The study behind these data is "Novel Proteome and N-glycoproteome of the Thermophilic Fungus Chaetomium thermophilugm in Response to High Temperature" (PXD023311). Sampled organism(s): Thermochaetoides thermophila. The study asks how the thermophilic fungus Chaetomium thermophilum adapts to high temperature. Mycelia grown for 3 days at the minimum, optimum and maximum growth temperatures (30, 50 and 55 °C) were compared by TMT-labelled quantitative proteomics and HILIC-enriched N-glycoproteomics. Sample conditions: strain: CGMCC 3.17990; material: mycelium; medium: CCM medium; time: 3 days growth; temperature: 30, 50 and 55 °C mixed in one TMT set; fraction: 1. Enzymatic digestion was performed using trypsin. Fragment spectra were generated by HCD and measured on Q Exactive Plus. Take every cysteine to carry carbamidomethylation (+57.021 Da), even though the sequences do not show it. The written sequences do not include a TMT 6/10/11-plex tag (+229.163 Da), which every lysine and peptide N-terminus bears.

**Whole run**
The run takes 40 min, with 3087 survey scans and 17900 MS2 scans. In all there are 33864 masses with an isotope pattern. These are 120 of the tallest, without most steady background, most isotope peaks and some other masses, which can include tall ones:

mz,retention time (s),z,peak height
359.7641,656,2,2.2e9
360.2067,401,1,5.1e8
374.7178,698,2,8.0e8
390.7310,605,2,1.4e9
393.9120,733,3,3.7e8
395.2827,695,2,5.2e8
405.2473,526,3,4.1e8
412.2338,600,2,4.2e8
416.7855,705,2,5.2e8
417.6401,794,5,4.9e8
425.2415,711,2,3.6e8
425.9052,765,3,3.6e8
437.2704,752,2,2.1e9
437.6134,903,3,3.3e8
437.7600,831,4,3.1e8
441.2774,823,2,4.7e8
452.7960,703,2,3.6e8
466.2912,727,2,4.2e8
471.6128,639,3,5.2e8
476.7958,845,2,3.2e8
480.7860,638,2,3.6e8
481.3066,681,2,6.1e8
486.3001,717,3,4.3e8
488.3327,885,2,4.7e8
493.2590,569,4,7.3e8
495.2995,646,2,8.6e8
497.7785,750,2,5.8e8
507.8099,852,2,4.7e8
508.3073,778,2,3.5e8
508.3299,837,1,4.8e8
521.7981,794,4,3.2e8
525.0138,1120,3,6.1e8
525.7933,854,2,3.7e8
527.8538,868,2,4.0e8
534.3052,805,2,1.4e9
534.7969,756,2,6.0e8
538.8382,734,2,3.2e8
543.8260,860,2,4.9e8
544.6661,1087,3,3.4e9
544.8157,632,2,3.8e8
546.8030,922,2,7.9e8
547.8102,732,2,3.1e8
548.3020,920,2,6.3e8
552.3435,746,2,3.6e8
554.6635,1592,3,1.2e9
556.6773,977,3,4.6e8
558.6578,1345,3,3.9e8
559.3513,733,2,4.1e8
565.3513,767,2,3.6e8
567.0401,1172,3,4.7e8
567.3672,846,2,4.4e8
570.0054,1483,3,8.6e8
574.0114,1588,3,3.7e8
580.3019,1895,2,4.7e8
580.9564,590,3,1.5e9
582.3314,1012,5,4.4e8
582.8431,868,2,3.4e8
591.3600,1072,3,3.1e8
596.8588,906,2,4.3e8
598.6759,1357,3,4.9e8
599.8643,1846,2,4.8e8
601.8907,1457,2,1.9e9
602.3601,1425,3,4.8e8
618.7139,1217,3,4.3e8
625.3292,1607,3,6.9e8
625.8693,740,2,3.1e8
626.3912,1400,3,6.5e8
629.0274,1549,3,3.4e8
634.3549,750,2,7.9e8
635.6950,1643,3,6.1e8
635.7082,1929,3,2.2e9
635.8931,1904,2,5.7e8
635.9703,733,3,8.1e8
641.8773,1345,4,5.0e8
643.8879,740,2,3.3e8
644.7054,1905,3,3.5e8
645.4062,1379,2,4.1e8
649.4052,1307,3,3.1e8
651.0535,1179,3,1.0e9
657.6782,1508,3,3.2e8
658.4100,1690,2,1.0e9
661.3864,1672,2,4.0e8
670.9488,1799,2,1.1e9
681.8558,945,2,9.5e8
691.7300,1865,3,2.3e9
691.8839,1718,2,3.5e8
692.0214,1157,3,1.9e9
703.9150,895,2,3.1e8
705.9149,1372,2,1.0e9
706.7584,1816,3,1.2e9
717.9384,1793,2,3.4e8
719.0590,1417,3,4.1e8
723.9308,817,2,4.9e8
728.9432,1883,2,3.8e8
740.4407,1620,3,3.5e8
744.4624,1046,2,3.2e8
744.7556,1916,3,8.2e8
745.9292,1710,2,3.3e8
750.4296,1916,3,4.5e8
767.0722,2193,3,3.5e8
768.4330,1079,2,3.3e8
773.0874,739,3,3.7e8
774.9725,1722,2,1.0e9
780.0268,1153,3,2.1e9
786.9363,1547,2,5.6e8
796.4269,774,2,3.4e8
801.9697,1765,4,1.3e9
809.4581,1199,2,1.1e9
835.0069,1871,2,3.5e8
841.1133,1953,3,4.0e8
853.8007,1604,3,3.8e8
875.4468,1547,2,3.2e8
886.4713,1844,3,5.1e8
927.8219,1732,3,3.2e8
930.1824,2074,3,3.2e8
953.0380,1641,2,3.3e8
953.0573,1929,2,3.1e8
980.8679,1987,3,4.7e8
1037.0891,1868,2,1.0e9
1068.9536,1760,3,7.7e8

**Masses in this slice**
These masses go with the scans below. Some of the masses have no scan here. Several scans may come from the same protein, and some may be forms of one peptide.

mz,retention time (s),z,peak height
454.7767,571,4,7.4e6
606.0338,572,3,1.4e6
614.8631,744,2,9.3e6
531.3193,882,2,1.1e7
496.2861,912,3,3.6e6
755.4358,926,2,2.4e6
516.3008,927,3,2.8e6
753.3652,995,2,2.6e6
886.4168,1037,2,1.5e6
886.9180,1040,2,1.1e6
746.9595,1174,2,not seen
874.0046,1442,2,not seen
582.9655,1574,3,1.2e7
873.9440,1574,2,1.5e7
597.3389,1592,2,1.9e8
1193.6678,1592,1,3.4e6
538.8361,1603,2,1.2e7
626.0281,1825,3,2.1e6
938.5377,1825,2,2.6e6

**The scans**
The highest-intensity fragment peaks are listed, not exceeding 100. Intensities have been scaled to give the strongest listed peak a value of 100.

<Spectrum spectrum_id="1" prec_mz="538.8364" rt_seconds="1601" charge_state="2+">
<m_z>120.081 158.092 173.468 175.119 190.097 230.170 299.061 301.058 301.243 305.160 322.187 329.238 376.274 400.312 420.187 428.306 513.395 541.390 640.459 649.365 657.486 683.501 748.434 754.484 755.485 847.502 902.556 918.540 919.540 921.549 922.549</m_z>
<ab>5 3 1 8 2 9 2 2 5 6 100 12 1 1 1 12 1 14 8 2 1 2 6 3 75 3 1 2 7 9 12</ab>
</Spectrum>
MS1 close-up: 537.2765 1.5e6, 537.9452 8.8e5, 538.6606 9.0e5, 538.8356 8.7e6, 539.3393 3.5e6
Putative peptide: VVLVDFR, probability 0.99
Ions assigned: y1 at 175.119, y2 at 322.187, y5 at 649.365, y6 at 748.434, b1 at 329.238, b2 at 428.306, b3 at 541.390, b4 at 640.459, b5 at 755.485, b6 at 902.556, y1-NH3 at 158.092, y2-NH3 at 305.160, y3-NH3 at 420.187, a1 at 301.243, a2 at 400.312, a3 at 513.395, immonium F at 120.081, cleaved tag at 230.170

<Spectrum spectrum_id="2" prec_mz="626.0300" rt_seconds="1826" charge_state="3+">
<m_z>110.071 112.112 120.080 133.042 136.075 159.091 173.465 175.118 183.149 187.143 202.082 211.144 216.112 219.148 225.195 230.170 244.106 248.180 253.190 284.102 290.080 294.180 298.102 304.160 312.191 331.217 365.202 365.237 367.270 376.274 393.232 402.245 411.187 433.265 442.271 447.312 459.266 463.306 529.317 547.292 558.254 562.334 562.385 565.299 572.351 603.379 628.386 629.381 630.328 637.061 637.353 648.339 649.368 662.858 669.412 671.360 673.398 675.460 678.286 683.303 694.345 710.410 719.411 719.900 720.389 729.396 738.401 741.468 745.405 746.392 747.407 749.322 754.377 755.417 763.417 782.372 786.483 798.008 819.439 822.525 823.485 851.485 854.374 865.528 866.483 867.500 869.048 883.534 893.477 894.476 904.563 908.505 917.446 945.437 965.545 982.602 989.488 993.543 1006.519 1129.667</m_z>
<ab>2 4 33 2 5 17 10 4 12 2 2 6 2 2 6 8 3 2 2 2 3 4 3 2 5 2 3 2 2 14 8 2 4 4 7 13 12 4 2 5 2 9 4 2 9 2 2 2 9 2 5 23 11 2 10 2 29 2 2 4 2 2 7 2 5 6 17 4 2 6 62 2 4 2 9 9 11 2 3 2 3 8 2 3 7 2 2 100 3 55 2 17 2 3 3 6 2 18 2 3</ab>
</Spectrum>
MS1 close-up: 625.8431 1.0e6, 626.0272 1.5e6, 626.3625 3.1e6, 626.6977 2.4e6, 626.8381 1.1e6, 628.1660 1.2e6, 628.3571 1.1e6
Putative peptide: TSETVFVPLTIGGGIR, probability 0.99
Ions assigned: y1 at 175.118, y4 at 402.245, y5 at 459.266, y6 at 572.351, y7 at 673.398, y8 at 786.483, y9 at 883.534, y9++ at 442.271, y10 at 982.602, y11 at 1129.667, b1 at 331.217, b3 at 547.292, b4 at 648.339, b5 at 747.407, b6 at 894.476, b7 at 993.543, y9-H2O at 865.528, y9-H2O++ at 433.265, b4-H2O at 630.328, b5-H2O at 729.396, a5 at 719.411, a6 at 866.483, a7 at 965.545, internal PL-CO at 183.149, internal PL at 211.144, internal PLT-H2O at 294.180, internal PLT at 312.191, immonium F at 120.080, cleaved tag at 230.170

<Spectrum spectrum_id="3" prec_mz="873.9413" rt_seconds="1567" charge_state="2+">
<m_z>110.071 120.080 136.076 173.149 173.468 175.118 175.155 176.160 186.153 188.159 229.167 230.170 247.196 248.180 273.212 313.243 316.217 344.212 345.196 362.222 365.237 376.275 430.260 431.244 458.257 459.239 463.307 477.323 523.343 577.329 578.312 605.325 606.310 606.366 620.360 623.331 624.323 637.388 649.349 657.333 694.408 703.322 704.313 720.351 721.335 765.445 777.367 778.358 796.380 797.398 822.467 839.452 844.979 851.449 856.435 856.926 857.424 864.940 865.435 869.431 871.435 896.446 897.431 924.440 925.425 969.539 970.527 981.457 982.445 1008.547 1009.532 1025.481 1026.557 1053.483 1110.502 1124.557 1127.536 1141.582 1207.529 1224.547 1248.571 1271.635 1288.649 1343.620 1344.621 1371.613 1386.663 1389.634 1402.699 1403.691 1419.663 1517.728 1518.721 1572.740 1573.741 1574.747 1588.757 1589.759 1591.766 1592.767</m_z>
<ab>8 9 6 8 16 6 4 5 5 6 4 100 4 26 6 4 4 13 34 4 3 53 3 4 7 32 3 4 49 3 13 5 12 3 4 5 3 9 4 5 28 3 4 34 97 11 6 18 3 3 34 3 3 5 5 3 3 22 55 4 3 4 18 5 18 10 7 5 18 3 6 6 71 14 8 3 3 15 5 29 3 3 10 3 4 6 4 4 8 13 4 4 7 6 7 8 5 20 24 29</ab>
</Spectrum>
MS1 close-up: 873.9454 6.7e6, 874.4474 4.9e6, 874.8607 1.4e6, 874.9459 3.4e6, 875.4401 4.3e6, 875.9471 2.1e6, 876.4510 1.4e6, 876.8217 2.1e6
Putative peptide: N[Deamidated]NFDGFGAGNFK, probability 0.80; NN[Deamidated]FDGFGAGNFK, probability 0.20
Ions assigned (best match): y1 at 376.275, y2 at 523.343, y3 at 637.388, y4 at 694.408, y5 at 765.445, y6 at 822.467, y7 at 969.539, y8 at 1026.557, y9 at 1141.582, y10 at 1288.649, y11 at 1402.699, b1 at 345.196, b2 at 459.239, b3 at 606.310, b4 at 721.335, b5 at 778.358, b6 at 925.425, b7 at 982.445, b8 at 1053.483, b9 at 1110.502, b10 at 1224.547, b11 at 1371.613, y3-NH3 at 620.360, y8-NH3 at 1009.532, y9-NH3 at 1124.557, y10-NH3 at 1271.635, b4-H2O at 703.322, b4-NH3 at 704.313, b10-NH3 at 1207.529, a2 at 431.244, a3 at 578.312, a6 at 897.431, a8 at 1025.481, a11 at 1343.620, prec-H2O++ at 864.940, prec-NH3++ at 865.435, immonium F at 120.080, cleaved tag at 230.170, a11 M+1 at 1344.621, y11 M+1 at 1403.691

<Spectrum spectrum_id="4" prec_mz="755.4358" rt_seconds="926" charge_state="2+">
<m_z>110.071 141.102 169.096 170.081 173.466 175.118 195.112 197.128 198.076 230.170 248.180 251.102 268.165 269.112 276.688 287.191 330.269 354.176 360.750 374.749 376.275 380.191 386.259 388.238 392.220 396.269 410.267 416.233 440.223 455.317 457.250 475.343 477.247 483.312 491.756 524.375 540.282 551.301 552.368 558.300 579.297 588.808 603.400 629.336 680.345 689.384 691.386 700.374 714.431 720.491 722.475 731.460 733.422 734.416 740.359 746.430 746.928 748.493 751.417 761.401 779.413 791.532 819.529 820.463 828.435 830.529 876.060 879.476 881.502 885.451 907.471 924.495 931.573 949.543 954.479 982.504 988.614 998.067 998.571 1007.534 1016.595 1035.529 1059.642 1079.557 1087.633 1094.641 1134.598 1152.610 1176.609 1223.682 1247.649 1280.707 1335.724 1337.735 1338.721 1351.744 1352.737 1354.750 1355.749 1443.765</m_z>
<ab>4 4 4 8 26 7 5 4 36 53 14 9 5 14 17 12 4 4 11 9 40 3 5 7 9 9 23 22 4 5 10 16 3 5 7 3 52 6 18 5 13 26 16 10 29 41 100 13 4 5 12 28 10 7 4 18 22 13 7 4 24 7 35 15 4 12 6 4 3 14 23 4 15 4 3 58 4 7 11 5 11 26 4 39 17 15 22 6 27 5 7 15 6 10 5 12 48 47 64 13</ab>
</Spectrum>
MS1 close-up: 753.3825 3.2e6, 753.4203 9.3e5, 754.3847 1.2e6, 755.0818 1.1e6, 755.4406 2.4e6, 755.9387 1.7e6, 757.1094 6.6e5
Putative peptide: GEYTVQQVK, probability 0.99
Ions assigned: y1 at 376.275, y2 at 475.343, y3 at 603.400, y4 at 731.460, y5 at 830.529, y6 at 931.573, y7 at 1094.641, y8 at 1223.682, b1 at 287.191, b2 at 416.233, b3 at 579.297, b4 at 680.345, b5 at 779.413, b6 at 907.471, b7 at 1035.529, b8 at 1134.598, y4-NH3 at 714.431, b5-H2O at 761.401, a2 at 388.238, a3 at 551.301, a5 at 751.417, a6 at 879.476, a7 at 1007.534, prec-H2O++ at 746.430, prec-NH3++ at 746.928, cleaved tag at 230.170

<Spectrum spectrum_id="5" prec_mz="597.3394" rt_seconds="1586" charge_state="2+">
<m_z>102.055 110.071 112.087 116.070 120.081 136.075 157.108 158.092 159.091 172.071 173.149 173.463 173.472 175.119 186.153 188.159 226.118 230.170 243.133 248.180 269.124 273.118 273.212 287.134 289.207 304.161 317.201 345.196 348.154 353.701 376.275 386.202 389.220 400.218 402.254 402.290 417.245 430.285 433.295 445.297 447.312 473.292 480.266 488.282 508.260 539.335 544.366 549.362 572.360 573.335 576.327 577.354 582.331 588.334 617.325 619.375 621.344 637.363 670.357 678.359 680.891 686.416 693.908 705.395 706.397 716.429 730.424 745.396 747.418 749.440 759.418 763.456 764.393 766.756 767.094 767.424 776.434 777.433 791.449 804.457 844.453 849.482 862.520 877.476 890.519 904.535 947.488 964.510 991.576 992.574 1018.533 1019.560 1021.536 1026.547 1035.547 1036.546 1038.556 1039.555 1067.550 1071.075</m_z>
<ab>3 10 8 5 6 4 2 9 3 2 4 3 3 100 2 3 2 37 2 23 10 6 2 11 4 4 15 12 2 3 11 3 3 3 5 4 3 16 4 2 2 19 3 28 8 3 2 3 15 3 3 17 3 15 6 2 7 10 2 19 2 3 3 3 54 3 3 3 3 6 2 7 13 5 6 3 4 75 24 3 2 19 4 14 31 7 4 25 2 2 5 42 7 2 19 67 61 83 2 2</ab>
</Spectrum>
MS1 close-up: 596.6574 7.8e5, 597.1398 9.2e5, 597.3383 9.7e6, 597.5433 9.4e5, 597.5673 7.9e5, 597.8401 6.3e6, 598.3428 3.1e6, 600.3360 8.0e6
Putative peptide: SLFEAIER, probability 0.99
Ions assigned: y1 at 175.119, y2 at 304.161, y3 at 417.245, y4 at 488.282, y5 at 617.325, y6 at 764.393, y7 at 877.476, b1 at 317.201, b2 at 430.285, b3 at 577.354, b4 at 706.397, b5 at 777.433, b6 at 890.519, b7 at 1019.560, y1-H2O at 157.108, y1-NH3 at 158.092, y2-NH3 at 287.134, y3-NH3 at 400.218, b5-H2O at 759.418, a1 at 289.207, a2 at 402.290, a3 at 549.362, a5 at 749.440, a6 at 862.520, prec-H2O++ at 588.334, internal IE at 243.133, internal FEA at 348.154, immonium E at 102.055, immonium R-NH3 at 112.087, immonium F at 120.081, cleaved tag at 230.170

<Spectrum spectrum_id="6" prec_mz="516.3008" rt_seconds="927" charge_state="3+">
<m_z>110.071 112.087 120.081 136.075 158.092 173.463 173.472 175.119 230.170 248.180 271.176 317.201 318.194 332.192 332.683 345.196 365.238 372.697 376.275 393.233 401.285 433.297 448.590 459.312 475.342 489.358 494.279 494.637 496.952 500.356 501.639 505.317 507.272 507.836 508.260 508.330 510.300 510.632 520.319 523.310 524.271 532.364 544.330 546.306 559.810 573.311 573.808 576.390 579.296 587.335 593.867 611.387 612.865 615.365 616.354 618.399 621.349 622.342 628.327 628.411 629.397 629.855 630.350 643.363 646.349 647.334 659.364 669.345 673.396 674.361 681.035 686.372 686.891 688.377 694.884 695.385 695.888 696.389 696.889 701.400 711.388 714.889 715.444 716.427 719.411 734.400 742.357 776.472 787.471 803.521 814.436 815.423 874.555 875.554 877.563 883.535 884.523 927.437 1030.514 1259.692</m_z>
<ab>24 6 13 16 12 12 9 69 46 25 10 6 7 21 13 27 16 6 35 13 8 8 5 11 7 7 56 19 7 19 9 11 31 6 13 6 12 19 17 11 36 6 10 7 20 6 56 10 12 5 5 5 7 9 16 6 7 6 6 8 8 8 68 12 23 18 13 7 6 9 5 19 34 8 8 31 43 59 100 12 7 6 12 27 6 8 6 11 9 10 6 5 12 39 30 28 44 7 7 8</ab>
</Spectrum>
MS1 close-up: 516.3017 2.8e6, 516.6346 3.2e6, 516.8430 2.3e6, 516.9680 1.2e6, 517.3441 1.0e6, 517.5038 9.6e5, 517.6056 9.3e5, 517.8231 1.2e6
Putative peptide: YN[Deamidated]RPASQVLLR, probability 0.95; YNRPASQ[Deamidated]VLLR, probability 0.05
Ions assigned (best match): y1 at 175.119, y3 at 401.285, y4 at 500.356, y5 at 628.411, y6 at 715.444, y8 at 883.535, y9++ at 520.319, b1 at 393.233, b2 at 508.260, b3++ at 332.683, b7++ at 524.271, b8++ at 573.808, b9 at 1259.692, b9++ at 630.350, b10++ at 686.891, y1-NH3 at 158.092, y2-NH3 at 271.176, y5-NH3 at 611.387, b3-H2O at 646.349, b3-NH3 at 647.334, b4-NH3++ at 372.697, b5-H2O at 814.436, b5-NH3 at 815.423, b7-NH3 at 1030.514, b9-H2O++ at 621.349, a1 at 365.238, prec-H2O+++ at 510.300, immonium R-NH3 at 112.087, immonium Y at 136.075, cleaved tag at 230.170, prec-H2O+++ M+1 at 510.632

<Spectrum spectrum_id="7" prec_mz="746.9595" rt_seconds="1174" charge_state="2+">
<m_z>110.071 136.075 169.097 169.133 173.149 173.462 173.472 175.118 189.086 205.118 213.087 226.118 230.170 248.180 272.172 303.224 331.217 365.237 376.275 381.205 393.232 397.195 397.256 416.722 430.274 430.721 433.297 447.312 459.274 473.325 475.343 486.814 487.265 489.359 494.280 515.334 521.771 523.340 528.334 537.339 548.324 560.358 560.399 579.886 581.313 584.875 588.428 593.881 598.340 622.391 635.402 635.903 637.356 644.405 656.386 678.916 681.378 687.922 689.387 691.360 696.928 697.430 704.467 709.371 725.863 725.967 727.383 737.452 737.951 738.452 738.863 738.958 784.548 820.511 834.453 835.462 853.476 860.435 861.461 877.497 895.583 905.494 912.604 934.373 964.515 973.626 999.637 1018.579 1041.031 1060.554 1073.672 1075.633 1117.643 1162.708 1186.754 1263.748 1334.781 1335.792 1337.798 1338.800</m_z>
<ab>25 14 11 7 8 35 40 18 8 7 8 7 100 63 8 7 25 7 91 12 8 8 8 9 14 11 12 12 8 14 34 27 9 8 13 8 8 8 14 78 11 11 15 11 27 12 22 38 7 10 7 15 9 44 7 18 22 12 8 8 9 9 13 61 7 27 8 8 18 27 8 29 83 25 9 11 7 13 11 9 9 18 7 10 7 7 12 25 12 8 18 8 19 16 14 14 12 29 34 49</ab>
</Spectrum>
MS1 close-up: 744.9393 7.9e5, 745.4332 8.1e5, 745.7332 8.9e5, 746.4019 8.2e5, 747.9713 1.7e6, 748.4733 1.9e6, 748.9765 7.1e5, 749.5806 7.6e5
Putative peptide: TYSQPVLVK, probability 0.99
Ions assigned: y1 at 376.275, y2 at 475.343, y3 at 588.428, y5 at 784.548, y6 at 912.604, y7 at 999.637, y8 at 1162.708, b1 at 331.217, b2 at 494.280, b3 at 581.313, b4 at 709.371, b6 at 905.494, b7 at 1018.579, b8 at 1117.643, y6-NH3 at 895.583, b4-H2O at 691.360, a1 at 303.224, a4 at 681.378, a6 at 877.497, prec-H2O++ at 737.951, prec-NH3++ at 738.452, immonium Y at 136.075, cleaved tag at 230.170, prec-NH3++ M+1 at 738.958

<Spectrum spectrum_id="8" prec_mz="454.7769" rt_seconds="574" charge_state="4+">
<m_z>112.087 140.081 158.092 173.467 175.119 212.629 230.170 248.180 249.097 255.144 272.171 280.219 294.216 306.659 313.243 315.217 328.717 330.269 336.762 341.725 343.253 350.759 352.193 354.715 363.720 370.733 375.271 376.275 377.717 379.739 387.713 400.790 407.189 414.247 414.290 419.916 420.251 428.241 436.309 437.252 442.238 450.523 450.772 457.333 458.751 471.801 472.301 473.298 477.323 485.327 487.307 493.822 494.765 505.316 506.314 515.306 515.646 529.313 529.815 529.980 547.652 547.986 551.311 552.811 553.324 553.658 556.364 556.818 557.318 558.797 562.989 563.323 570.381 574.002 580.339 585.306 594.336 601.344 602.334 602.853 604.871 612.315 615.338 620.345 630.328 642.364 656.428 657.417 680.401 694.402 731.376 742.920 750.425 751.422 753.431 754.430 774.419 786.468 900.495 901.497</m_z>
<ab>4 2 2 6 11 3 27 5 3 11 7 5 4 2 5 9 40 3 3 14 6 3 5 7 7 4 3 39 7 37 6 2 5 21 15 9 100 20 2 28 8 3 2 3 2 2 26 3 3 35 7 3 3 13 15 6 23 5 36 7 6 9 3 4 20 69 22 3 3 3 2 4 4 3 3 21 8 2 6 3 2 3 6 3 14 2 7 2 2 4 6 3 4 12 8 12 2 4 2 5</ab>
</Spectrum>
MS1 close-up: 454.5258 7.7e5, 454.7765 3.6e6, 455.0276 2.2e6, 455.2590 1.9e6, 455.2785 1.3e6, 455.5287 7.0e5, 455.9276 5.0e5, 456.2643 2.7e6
Putative peptide: KLQDDEKPR, probability 0.99
Ions assigned: y1 at 175.119, y2 at 272.171, y3++ at 315.217, y4++ at 379.739, y5++ at 437.252, y6++ at 494.765, y7++ at 558.797, y8++ at 615.338, b1++ at 294.216, b2++ at 350.759, b4++ at 472.301, b5++ at 529.815, b6++ at 594.336, b7+++ at 515.646, y1-NH3 at 158.092, y2-NH3 at 255.144, y4-H2O++ at 370.733, prec-NH3++++ at 450.523, internal DEK at 602.334, immonium R-NH3 at 112.087, cleaved tag at 230.170, prec-NH3++++ M+1 at 450.772

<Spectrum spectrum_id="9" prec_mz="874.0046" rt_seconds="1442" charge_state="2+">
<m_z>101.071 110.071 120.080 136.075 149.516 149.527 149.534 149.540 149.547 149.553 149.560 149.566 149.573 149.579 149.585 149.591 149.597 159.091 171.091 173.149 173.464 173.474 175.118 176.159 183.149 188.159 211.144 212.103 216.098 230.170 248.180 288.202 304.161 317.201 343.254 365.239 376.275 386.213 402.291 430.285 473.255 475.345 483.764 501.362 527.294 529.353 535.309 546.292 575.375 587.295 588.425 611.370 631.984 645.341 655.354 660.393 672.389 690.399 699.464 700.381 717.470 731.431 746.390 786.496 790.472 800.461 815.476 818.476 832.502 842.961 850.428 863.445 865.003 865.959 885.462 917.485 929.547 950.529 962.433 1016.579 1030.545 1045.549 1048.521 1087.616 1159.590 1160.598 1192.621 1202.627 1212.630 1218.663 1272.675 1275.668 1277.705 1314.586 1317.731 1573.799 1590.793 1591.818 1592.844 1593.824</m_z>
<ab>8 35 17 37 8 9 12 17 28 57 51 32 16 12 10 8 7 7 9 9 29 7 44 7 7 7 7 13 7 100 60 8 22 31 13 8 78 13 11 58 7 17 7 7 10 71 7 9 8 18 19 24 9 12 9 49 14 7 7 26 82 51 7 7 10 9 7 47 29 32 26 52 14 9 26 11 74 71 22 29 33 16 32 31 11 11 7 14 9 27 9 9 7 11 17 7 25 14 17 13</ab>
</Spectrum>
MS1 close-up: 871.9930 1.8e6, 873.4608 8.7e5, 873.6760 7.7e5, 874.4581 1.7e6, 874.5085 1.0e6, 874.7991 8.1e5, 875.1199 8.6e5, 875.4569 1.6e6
Putative peptide: SIVMASPN[Deamidated]ELVK, probability 0.99
Ions assigned: y1 at 376.275, y2 at 475.345, y3 at 588.425, y4 at 717.470, y5 at 832.502, y6 at 929.547, y7 at 1016.579, y8 at 1087.616, y9 at 1218.663, y10 at 1317.731, b1 at 317.201, b2 at 430.285, b3 at 529.353, b4 at 660.393, b5 at 731.431, b8 at 1030.545, b9 at 1159.590, b10 at 1272.675, y4-H2O at 699.464, y5-NH3 at 815.476, y8-H2O++ at 535.309, b6-H2O at 800.461, a2 at 402.291, a3 at 501.362, prec-H2O++ at 865.003, cleaved tag at 230.170, b9 M+1 at 1160.598

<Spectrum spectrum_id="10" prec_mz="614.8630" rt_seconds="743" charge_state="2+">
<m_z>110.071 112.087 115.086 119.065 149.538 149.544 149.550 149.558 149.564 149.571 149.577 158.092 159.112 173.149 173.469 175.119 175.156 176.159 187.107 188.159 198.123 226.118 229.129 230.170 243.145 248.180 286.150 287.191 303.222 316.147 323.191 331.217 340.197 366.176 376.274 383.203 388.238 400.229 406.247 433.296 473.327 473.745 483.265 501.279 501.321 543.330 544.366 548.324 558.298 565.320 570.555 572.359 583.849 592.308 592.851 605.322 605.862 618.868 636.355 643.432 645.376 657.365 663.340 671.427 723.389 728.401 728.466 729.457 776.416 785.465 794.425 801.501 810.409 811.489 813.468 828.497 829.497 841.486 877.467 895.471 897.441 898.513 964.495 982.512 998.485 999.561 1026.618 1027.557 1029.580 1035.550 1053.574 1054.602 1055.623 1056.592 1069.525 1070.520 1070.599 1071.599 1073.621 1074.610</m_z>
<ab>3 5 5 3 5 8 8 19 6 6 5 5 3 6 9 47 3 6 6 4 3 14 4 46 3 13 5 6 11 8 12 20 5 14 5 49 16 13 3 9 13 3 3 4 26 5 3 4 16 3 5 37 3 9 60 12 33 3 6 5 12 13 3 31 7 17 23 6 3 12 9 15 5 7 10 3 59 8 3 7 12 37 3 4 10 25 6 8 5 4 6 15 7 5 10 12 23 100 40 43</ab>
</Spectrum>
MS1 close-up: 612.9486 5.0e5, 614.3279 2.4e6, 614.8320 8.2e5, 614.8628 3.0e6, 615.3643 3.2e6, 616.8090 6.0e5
Putative peptide: TGIAVGTPQR, probability 0.99
Ions assigned: y1 at 175.119, y3 at 400.229, y4 at 501.279, y5 at 558.298, y6 at 657.365, y7 at 728.401, y8 at 841.486, y9 at 898.513, b1 at 331.217, b2 at 388.238, b3 at 501.321, b4 at 572.359, b5 at 671.427, b7 at 829.497, b9 at 1054.602, y1-NH3 at 158.092, y2-NH3 at 286.150, y3-NH3 at 383.203, y4-H2O at 483.265, b7-H2O at 811.489, a1 at 303.222, a3 at 473.327, a4 at 544.366, a5 at 643.432, a7 at 801.501, a9 at 1026.618, prec-H2O++ at 605.862, immonium R-NH3 at 112.087, cleaved tag at 230.170
Further peaks fit a co-eluting peptide: TSFASATSAR (2+, m/z 614.33): b3 at 565.320, b4 at 636.355, y7 at 663.340, b5 at 723.389, b6 at 794.425, y8 at 810.409, b7 at 895.471, y9 at 897.441

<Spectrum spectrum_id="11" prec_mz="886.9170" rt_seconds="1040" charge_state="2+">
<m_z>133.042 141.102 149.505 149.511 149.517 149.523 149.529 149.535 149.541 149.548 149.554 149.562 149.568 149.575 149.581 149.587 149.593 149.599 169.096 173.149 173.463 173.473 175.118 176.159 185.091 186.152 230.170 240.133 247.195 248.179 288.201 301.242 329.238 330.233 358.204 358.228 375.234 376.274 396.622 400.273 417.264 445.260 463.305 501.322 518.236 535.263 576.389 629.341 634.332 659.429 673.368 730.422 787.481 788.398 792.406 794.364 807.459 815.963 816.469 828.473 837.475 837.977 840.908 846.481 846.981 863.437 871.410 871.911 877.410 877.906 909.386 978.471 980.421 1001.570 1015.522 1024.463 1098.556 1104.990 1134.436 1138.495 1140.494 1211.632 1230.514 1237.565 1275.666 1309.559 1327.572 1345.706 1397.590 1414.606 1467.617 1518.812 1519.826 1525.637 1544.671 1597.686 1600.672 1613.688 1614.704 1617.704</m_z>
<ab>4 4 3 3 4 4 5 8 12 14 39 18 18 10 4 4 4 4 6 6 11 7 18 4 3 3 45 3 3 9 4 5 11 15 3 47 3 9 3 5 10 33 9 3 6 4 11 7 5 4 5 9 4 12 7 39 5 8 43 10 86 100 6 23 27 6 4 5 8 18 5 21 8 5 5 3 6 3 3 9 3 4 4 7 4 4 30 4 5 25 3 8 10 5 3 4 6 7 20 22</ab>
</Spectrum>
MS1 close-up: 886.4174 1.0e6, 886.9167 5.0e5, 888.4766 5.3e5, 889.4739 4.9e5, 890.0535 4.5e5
Putative peptide: QSPSYADCVCSLR at M+1, probability 0.99
Ions assigned: y1 at 175.118, y2 at 288.201, y3 at 375.234, y4 at 535.263, y5 at 634.332, y6 at 794.364, y7 at 909.386, y8 at 980.421, y10 at 1230.514, y11 at 1327.572, y12 at 1414.606, b1 at 358.228, b2 at 445.260, b4 at 629.341, b5 at 792.406, b6 at 863.437, b7 at 978.471, b8 at 1138.495, b9 at 1237.565, b10 at 1397.590, y3-NH3 at 358.204, y4-NH3 at 518.236, y11-H2O at 1309.559, b11-NH3 at 1467.617, a1 at 330.233, a2 at 417.264, prec-H2O++ at 877.410, prec-NH3++ at 877.906, immonium C(cam) at 133.042, cleaved tag at 230.170

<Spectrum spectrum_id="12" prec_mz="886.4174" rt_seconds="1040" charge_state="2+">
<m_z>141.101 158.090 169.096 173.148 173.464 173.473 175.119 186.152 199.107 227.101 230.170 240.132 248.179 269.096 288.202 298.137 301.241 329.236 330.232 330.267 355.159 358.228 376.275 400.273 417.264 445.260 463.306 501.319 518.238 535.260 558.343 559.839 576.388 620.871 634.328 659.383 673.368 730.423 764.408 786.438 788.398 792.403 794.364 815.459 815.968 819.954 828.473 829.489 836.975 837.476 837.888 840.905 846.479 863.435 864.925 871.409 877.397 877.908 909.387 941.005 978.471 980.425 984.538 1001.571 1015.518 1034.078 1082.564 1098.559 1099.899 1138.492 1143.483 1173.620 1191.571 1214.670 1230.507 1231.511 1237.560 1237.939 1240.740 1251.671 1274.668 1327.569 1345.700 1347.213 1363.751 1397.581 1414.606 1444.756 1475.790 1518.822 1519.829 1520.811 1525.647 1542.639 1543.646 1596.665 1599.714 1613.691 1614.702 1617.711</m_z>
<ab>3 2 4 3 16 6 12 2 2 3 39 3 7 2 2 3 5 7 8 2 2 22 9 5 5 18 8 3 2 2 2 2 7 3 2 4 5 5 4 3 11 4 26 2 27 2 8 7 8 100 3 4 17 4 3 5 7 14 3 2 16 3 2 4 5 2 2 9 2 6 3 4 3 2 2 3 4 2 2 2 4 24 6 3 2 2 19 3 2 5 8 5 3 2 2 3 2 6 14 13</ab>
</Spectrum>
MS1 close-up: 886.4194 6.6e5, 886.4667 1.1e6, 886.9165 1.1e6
Putative peptide: QSPSYADCVCSLR, probability 0.99
Ions assigned: y1 at 175.119, y2 at 288.202, y4 at 535.260, y5 at 634.328, y6 at 794.364, y7 at 909.387, y8 at 980.425, y9 at 1143.483, y10 at 1230.507, y11 at 1327.569, y12 at 1414.606, b1 at 358.228, b2 at 445.260, b5 at 792.403, b6 at 863.435, b7 at 978.471, b8 at 1138.492, b9 at 1237.560, b10 at 1397.581, y1-NH3 at 158.090, y4-NH3 at 518.238, a1 at 330.232, a2 at 417.264, a5 at 764.408, prec-H2O++ at 877.397, prec-NH3++ at 877.908, cleaved tag at 230.170, y10 M+1 at 1231.511

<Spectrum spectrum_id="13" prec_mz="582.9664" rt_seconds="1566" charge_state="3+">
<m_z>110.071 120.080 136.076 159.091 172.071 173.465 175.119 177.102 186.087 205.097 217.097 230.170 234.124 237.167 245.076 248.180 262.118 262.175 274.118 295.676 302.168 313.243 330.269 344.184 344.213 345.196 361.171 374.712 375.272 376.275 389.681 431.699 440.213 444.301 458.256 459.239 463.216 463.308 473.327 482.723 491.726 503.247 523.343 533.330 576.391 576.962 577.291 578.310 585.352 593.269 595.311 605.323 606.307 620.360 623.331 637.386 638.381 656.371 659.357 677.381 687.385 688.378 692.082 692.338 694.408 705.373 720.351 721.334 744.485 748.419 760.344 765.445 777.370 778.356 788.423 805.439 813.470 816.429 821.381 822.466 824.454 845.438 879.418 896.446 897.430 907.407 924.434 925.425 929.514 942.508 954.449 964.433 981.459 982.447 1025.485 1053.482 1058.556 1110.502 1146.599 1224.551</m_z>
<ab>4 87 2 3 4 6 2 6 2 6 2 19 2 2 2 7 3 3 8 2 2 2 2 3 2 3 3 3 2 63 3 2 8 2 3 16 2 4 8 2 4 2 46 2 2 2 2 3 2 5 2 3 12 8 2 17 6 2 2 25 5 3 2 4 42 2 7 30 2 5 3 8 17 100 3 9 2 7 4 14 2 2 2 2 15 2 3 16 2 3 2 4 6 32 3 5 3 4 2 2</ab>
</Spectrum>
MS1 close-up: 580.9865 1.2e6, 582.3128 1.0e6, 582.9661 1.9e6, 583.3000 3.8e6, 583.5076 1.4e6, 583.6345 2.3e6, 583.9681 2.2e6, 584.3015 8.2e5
Putative peptide: N[Deamidated]NFDGFGAGNFK, probability 0.60; NN[Deamidated]FDGFGAGNFK, probability 0.35
Ions assigned (best match): y1 at 376.275, y2 at 523.343, y2++ at 262.175, y3 at 637.386, y4 at 694.408, y5 at 765.445, y6 at 822.466, b1 at 345.196, b2 at 459.239, b3 at 606.307, b4 at 721.334, b5 at 778.356, b6 at 925.425, b7 at 982.447, b8 at 1053.482, b9 at 1110.502, b10 at 1224.551, y3-NH3 at 620.360, y4-NH3 at 677.381, y5-NH3 at 748.419, y5-NH3++ at 374.712, y6-NH3 at 805.439, b5-H2O at 760.344, b6-H2O at 907.407, b7-H2O at 964.433, a3 at 578.310, a6 at 897.430, a7 at 954.449, a8 at 1025.485, prec-H2O+++ at 576.962, prec-NH3+++ at 577.291, internal GN at 172.071, internal GF-CO at 177.102, internal GAG at 186.087, internal GF at 205.097, internal NF-CO at 234.124, internal NF at 262.118, immonium F at 120.080, cleaved tag at 230.170

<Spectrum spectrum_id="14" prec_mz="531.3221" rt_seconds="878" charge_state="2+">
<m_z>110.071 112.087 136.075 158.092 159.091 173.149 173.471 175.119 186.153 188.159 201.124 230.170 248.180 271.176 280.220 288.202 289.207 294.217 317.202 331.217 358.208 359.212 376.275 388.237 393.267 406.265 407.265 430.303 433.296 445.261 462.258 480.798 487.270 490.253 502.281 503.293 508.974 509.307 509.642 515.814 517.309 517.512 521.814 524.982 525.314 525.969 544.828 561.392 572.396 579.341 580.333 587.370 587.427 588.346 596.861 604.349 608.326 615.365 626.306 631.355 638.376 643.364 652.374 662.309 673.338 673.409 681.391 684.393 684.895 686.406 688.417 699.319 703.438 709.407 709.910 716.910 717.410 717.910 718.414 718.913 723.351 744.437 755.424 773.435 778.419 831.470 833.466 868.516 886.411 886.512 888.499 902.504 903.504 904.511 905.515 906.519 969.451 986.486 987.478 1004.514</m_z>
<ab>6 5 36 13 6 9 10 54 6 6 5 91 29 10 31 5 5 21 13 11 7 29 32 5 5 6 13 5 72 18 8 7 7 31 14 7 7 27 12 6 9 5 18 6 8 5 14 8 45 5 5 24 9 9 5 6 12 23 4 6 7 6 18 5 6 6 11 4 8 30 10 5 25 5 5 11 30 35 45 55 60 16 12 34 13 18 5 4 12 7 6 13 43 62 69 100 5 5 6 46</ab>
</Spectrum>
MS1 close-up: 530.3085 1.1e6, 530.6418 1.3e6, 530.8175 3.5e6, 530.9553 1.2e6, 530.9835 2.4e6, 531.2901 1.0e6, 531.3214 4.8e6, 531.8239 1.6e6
Putative peptide: SAGGIASLR at M+1, probability 0.99
Ions assigned: y1 at 175.119, y2 at 288.202, y8 at 744.437, b1 at 317.202, b2 at 388.237, b3 at 445.261, b4 at 502.281, b5 at 615.365, b6 at 686.406, b7 at 773.435, b8 at 886.512, y1-NH3 at 158.092, y2-NH3 at 271.176, y3-NH3 at 358.208, b7-H2O at 755.424, b8-H2O at 868.516, a1 at 289.207, a5 at 587.370, prec-H2O++ at 521.814, immonium R-NH3 at 112.087, cleaved tag at 230.170

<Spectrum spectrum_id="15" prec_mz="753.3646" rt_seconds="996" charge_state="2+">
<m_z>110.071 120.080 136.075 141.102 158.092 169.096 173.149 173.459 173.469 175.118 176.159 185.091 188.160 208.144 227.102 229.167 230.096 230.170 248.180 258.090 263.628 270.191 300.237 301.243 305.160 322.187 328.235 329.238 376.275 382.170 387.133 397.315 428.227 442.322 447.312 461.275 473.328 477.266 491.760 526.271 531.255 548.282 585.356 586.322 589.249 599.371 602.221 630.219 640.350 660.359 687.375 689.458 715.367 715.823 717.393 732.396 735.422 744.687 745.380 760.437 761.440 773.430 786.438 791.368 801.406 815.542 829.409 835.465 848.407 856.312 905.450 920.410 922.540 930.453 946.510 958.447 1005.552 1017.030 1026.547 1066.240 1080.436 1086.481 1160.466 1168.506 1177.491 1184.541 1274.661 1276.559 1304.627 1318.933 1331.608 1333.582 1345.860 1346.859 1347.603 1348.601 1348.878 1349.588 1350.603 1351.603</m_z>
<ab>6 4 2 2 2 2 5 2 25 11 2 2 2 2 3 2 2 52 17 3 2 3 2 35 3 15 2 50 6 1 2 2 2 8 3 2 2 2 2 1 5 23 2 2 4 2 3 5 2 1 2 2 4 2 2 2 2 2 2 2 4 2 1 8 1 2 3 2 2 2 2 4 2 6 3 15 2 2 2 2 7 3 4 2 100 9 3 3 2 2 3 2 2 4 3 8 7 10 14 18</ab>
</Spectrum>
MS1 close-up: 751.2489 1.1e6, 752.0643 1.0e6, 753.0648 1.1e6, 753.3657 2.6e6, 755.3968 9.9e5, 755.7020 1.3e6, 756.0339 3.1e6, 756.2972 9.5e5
Putative peptide: VPCENEPEFR, probability 0.99
Ions assigned: y1 at 175.118, y2 at 322.187, y4 at 548.282, y6 at 791.368, y7 at 920.410, y8 at 1080.436, y9 at 1177.491, y9++ at 589.249, b1 at 329.238, b3 at 586.322, b4 at 715.367, b5 at 829.409, b6 at 958.447, b8 at 1184.541, b9 at 1331.608, y1-NH3 at 158.092, y2-NH3 at 305.160, y4-NH3 at 531.255, y9-NH3 at 1160.466, a1 at 301.243, a5 at 801.406, a6 at 930.453, internal EP at 227.102, internal PC-CO at 230.096, internal PC at 258.090, internal PCE at 387.133, internal PCENE at 630.219, immonium F at 120.080, cleaved tag at 230.170

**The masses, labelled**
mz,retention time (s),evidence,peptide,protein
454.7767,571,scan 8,KLQDDEKPR,CSM1
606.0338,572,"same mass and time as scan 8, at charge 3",KLQDDEKPR,CSM1
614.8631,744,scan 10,TGIAVGTPQR,CSM1
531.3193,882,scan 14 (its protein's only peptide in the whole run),SAGGIASLR at M+1,Putative wiskott-aldrich syndrome protein (G0S173) (rests on one peptide)
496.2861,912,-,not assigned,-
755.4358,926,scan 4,GEYTVQQVK,Imidazole glycerol phosphate synthase hisHF (G0S9Y8)
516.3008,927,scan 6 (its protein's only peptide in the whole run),YN[Deamidated]RPASQVLLR (site uncertain),NAD(P)H-dependent D-xylose reductase-like protein (G0SCE7) (rests on one peptide)
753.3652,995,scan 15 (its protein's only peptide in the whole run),VPCENEPEFR,Putative SAC3 family protein (G0SGL4) (rests on one peptide)
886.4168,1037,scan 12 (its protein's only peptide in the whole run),QSPSYADCVCSLR,SPC19 (rests on one peptide)
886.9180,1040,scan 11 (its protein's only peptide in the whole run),QSPSYADCVCSLR at M+1,SPC19 (rests on one peptide)
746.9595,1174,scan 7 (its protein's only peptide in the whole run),TYSQPVLVK,Uncharacterized protein (G0S7Q6) (rests on one peptide)
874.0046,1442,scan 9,SIVMASPN[Deamidated]ELVK,4-hydroxyphenylpyruvate dioxygenase (G0RZE7)
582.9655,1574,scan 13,N[Deamidated]NFDGFGAGNFK (site uncertain),4-hydroxyphenylpyruvate dioxygenase (G0RZE7)
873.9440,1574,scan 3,N[Deamidated]NFDGFGAGNFK (site uncertain),4-hydroxyphenylpyruvate dioxygenase (G0RZE7)
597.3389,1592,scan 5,SLFEAIER,4-hydroxyphenylpyruvate dioxygenase (G0RZE7)
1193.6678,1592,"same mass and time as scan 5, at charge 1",SLFEAIER,4-hydroxyphenylpyruvate dioxygenase (G0RZE7)
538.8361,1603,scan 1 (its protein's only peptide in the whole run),VVLVDFR,Nudix hydrolase domain-containing protein (G0SI19) (rests on one peptide)
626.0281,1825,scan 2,TSETVFVPLTIGGGIR,Imidazole glycerol phosphate synthase hisHF (G0S9Y8)
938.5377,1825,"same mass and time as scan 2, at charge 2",TSETVFVPLTIGGGIR,Imidazole glycerol phosphate synthase hisHF (G0S9Y8)

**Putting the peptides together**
- Scans 2 and 4: 2 peptides of Imidazole glycerol phosphate synthase hisHF (CTHT_0040360, G0S9Y8, Chaetomium thermophilum). These scans cover residues 317-332 and 527-535 of its 552 residues.
- Scans 3, 5, 9 and 13: 3 peptides of 4-hydroxyphenylpyruvate dioxygenase (CTHT_0002700, G0RZE7, Chaetomium thermophilum). These scans cover residues 246-257 and 376-395 of its 403 residues.
- Scans 8 and 10: 2 peptides of Protein CMS1 (CSM1, G0S1B3, Chaetomium thermophilum). These scans cover residues 13-21 and 175-184 of its 251 residues.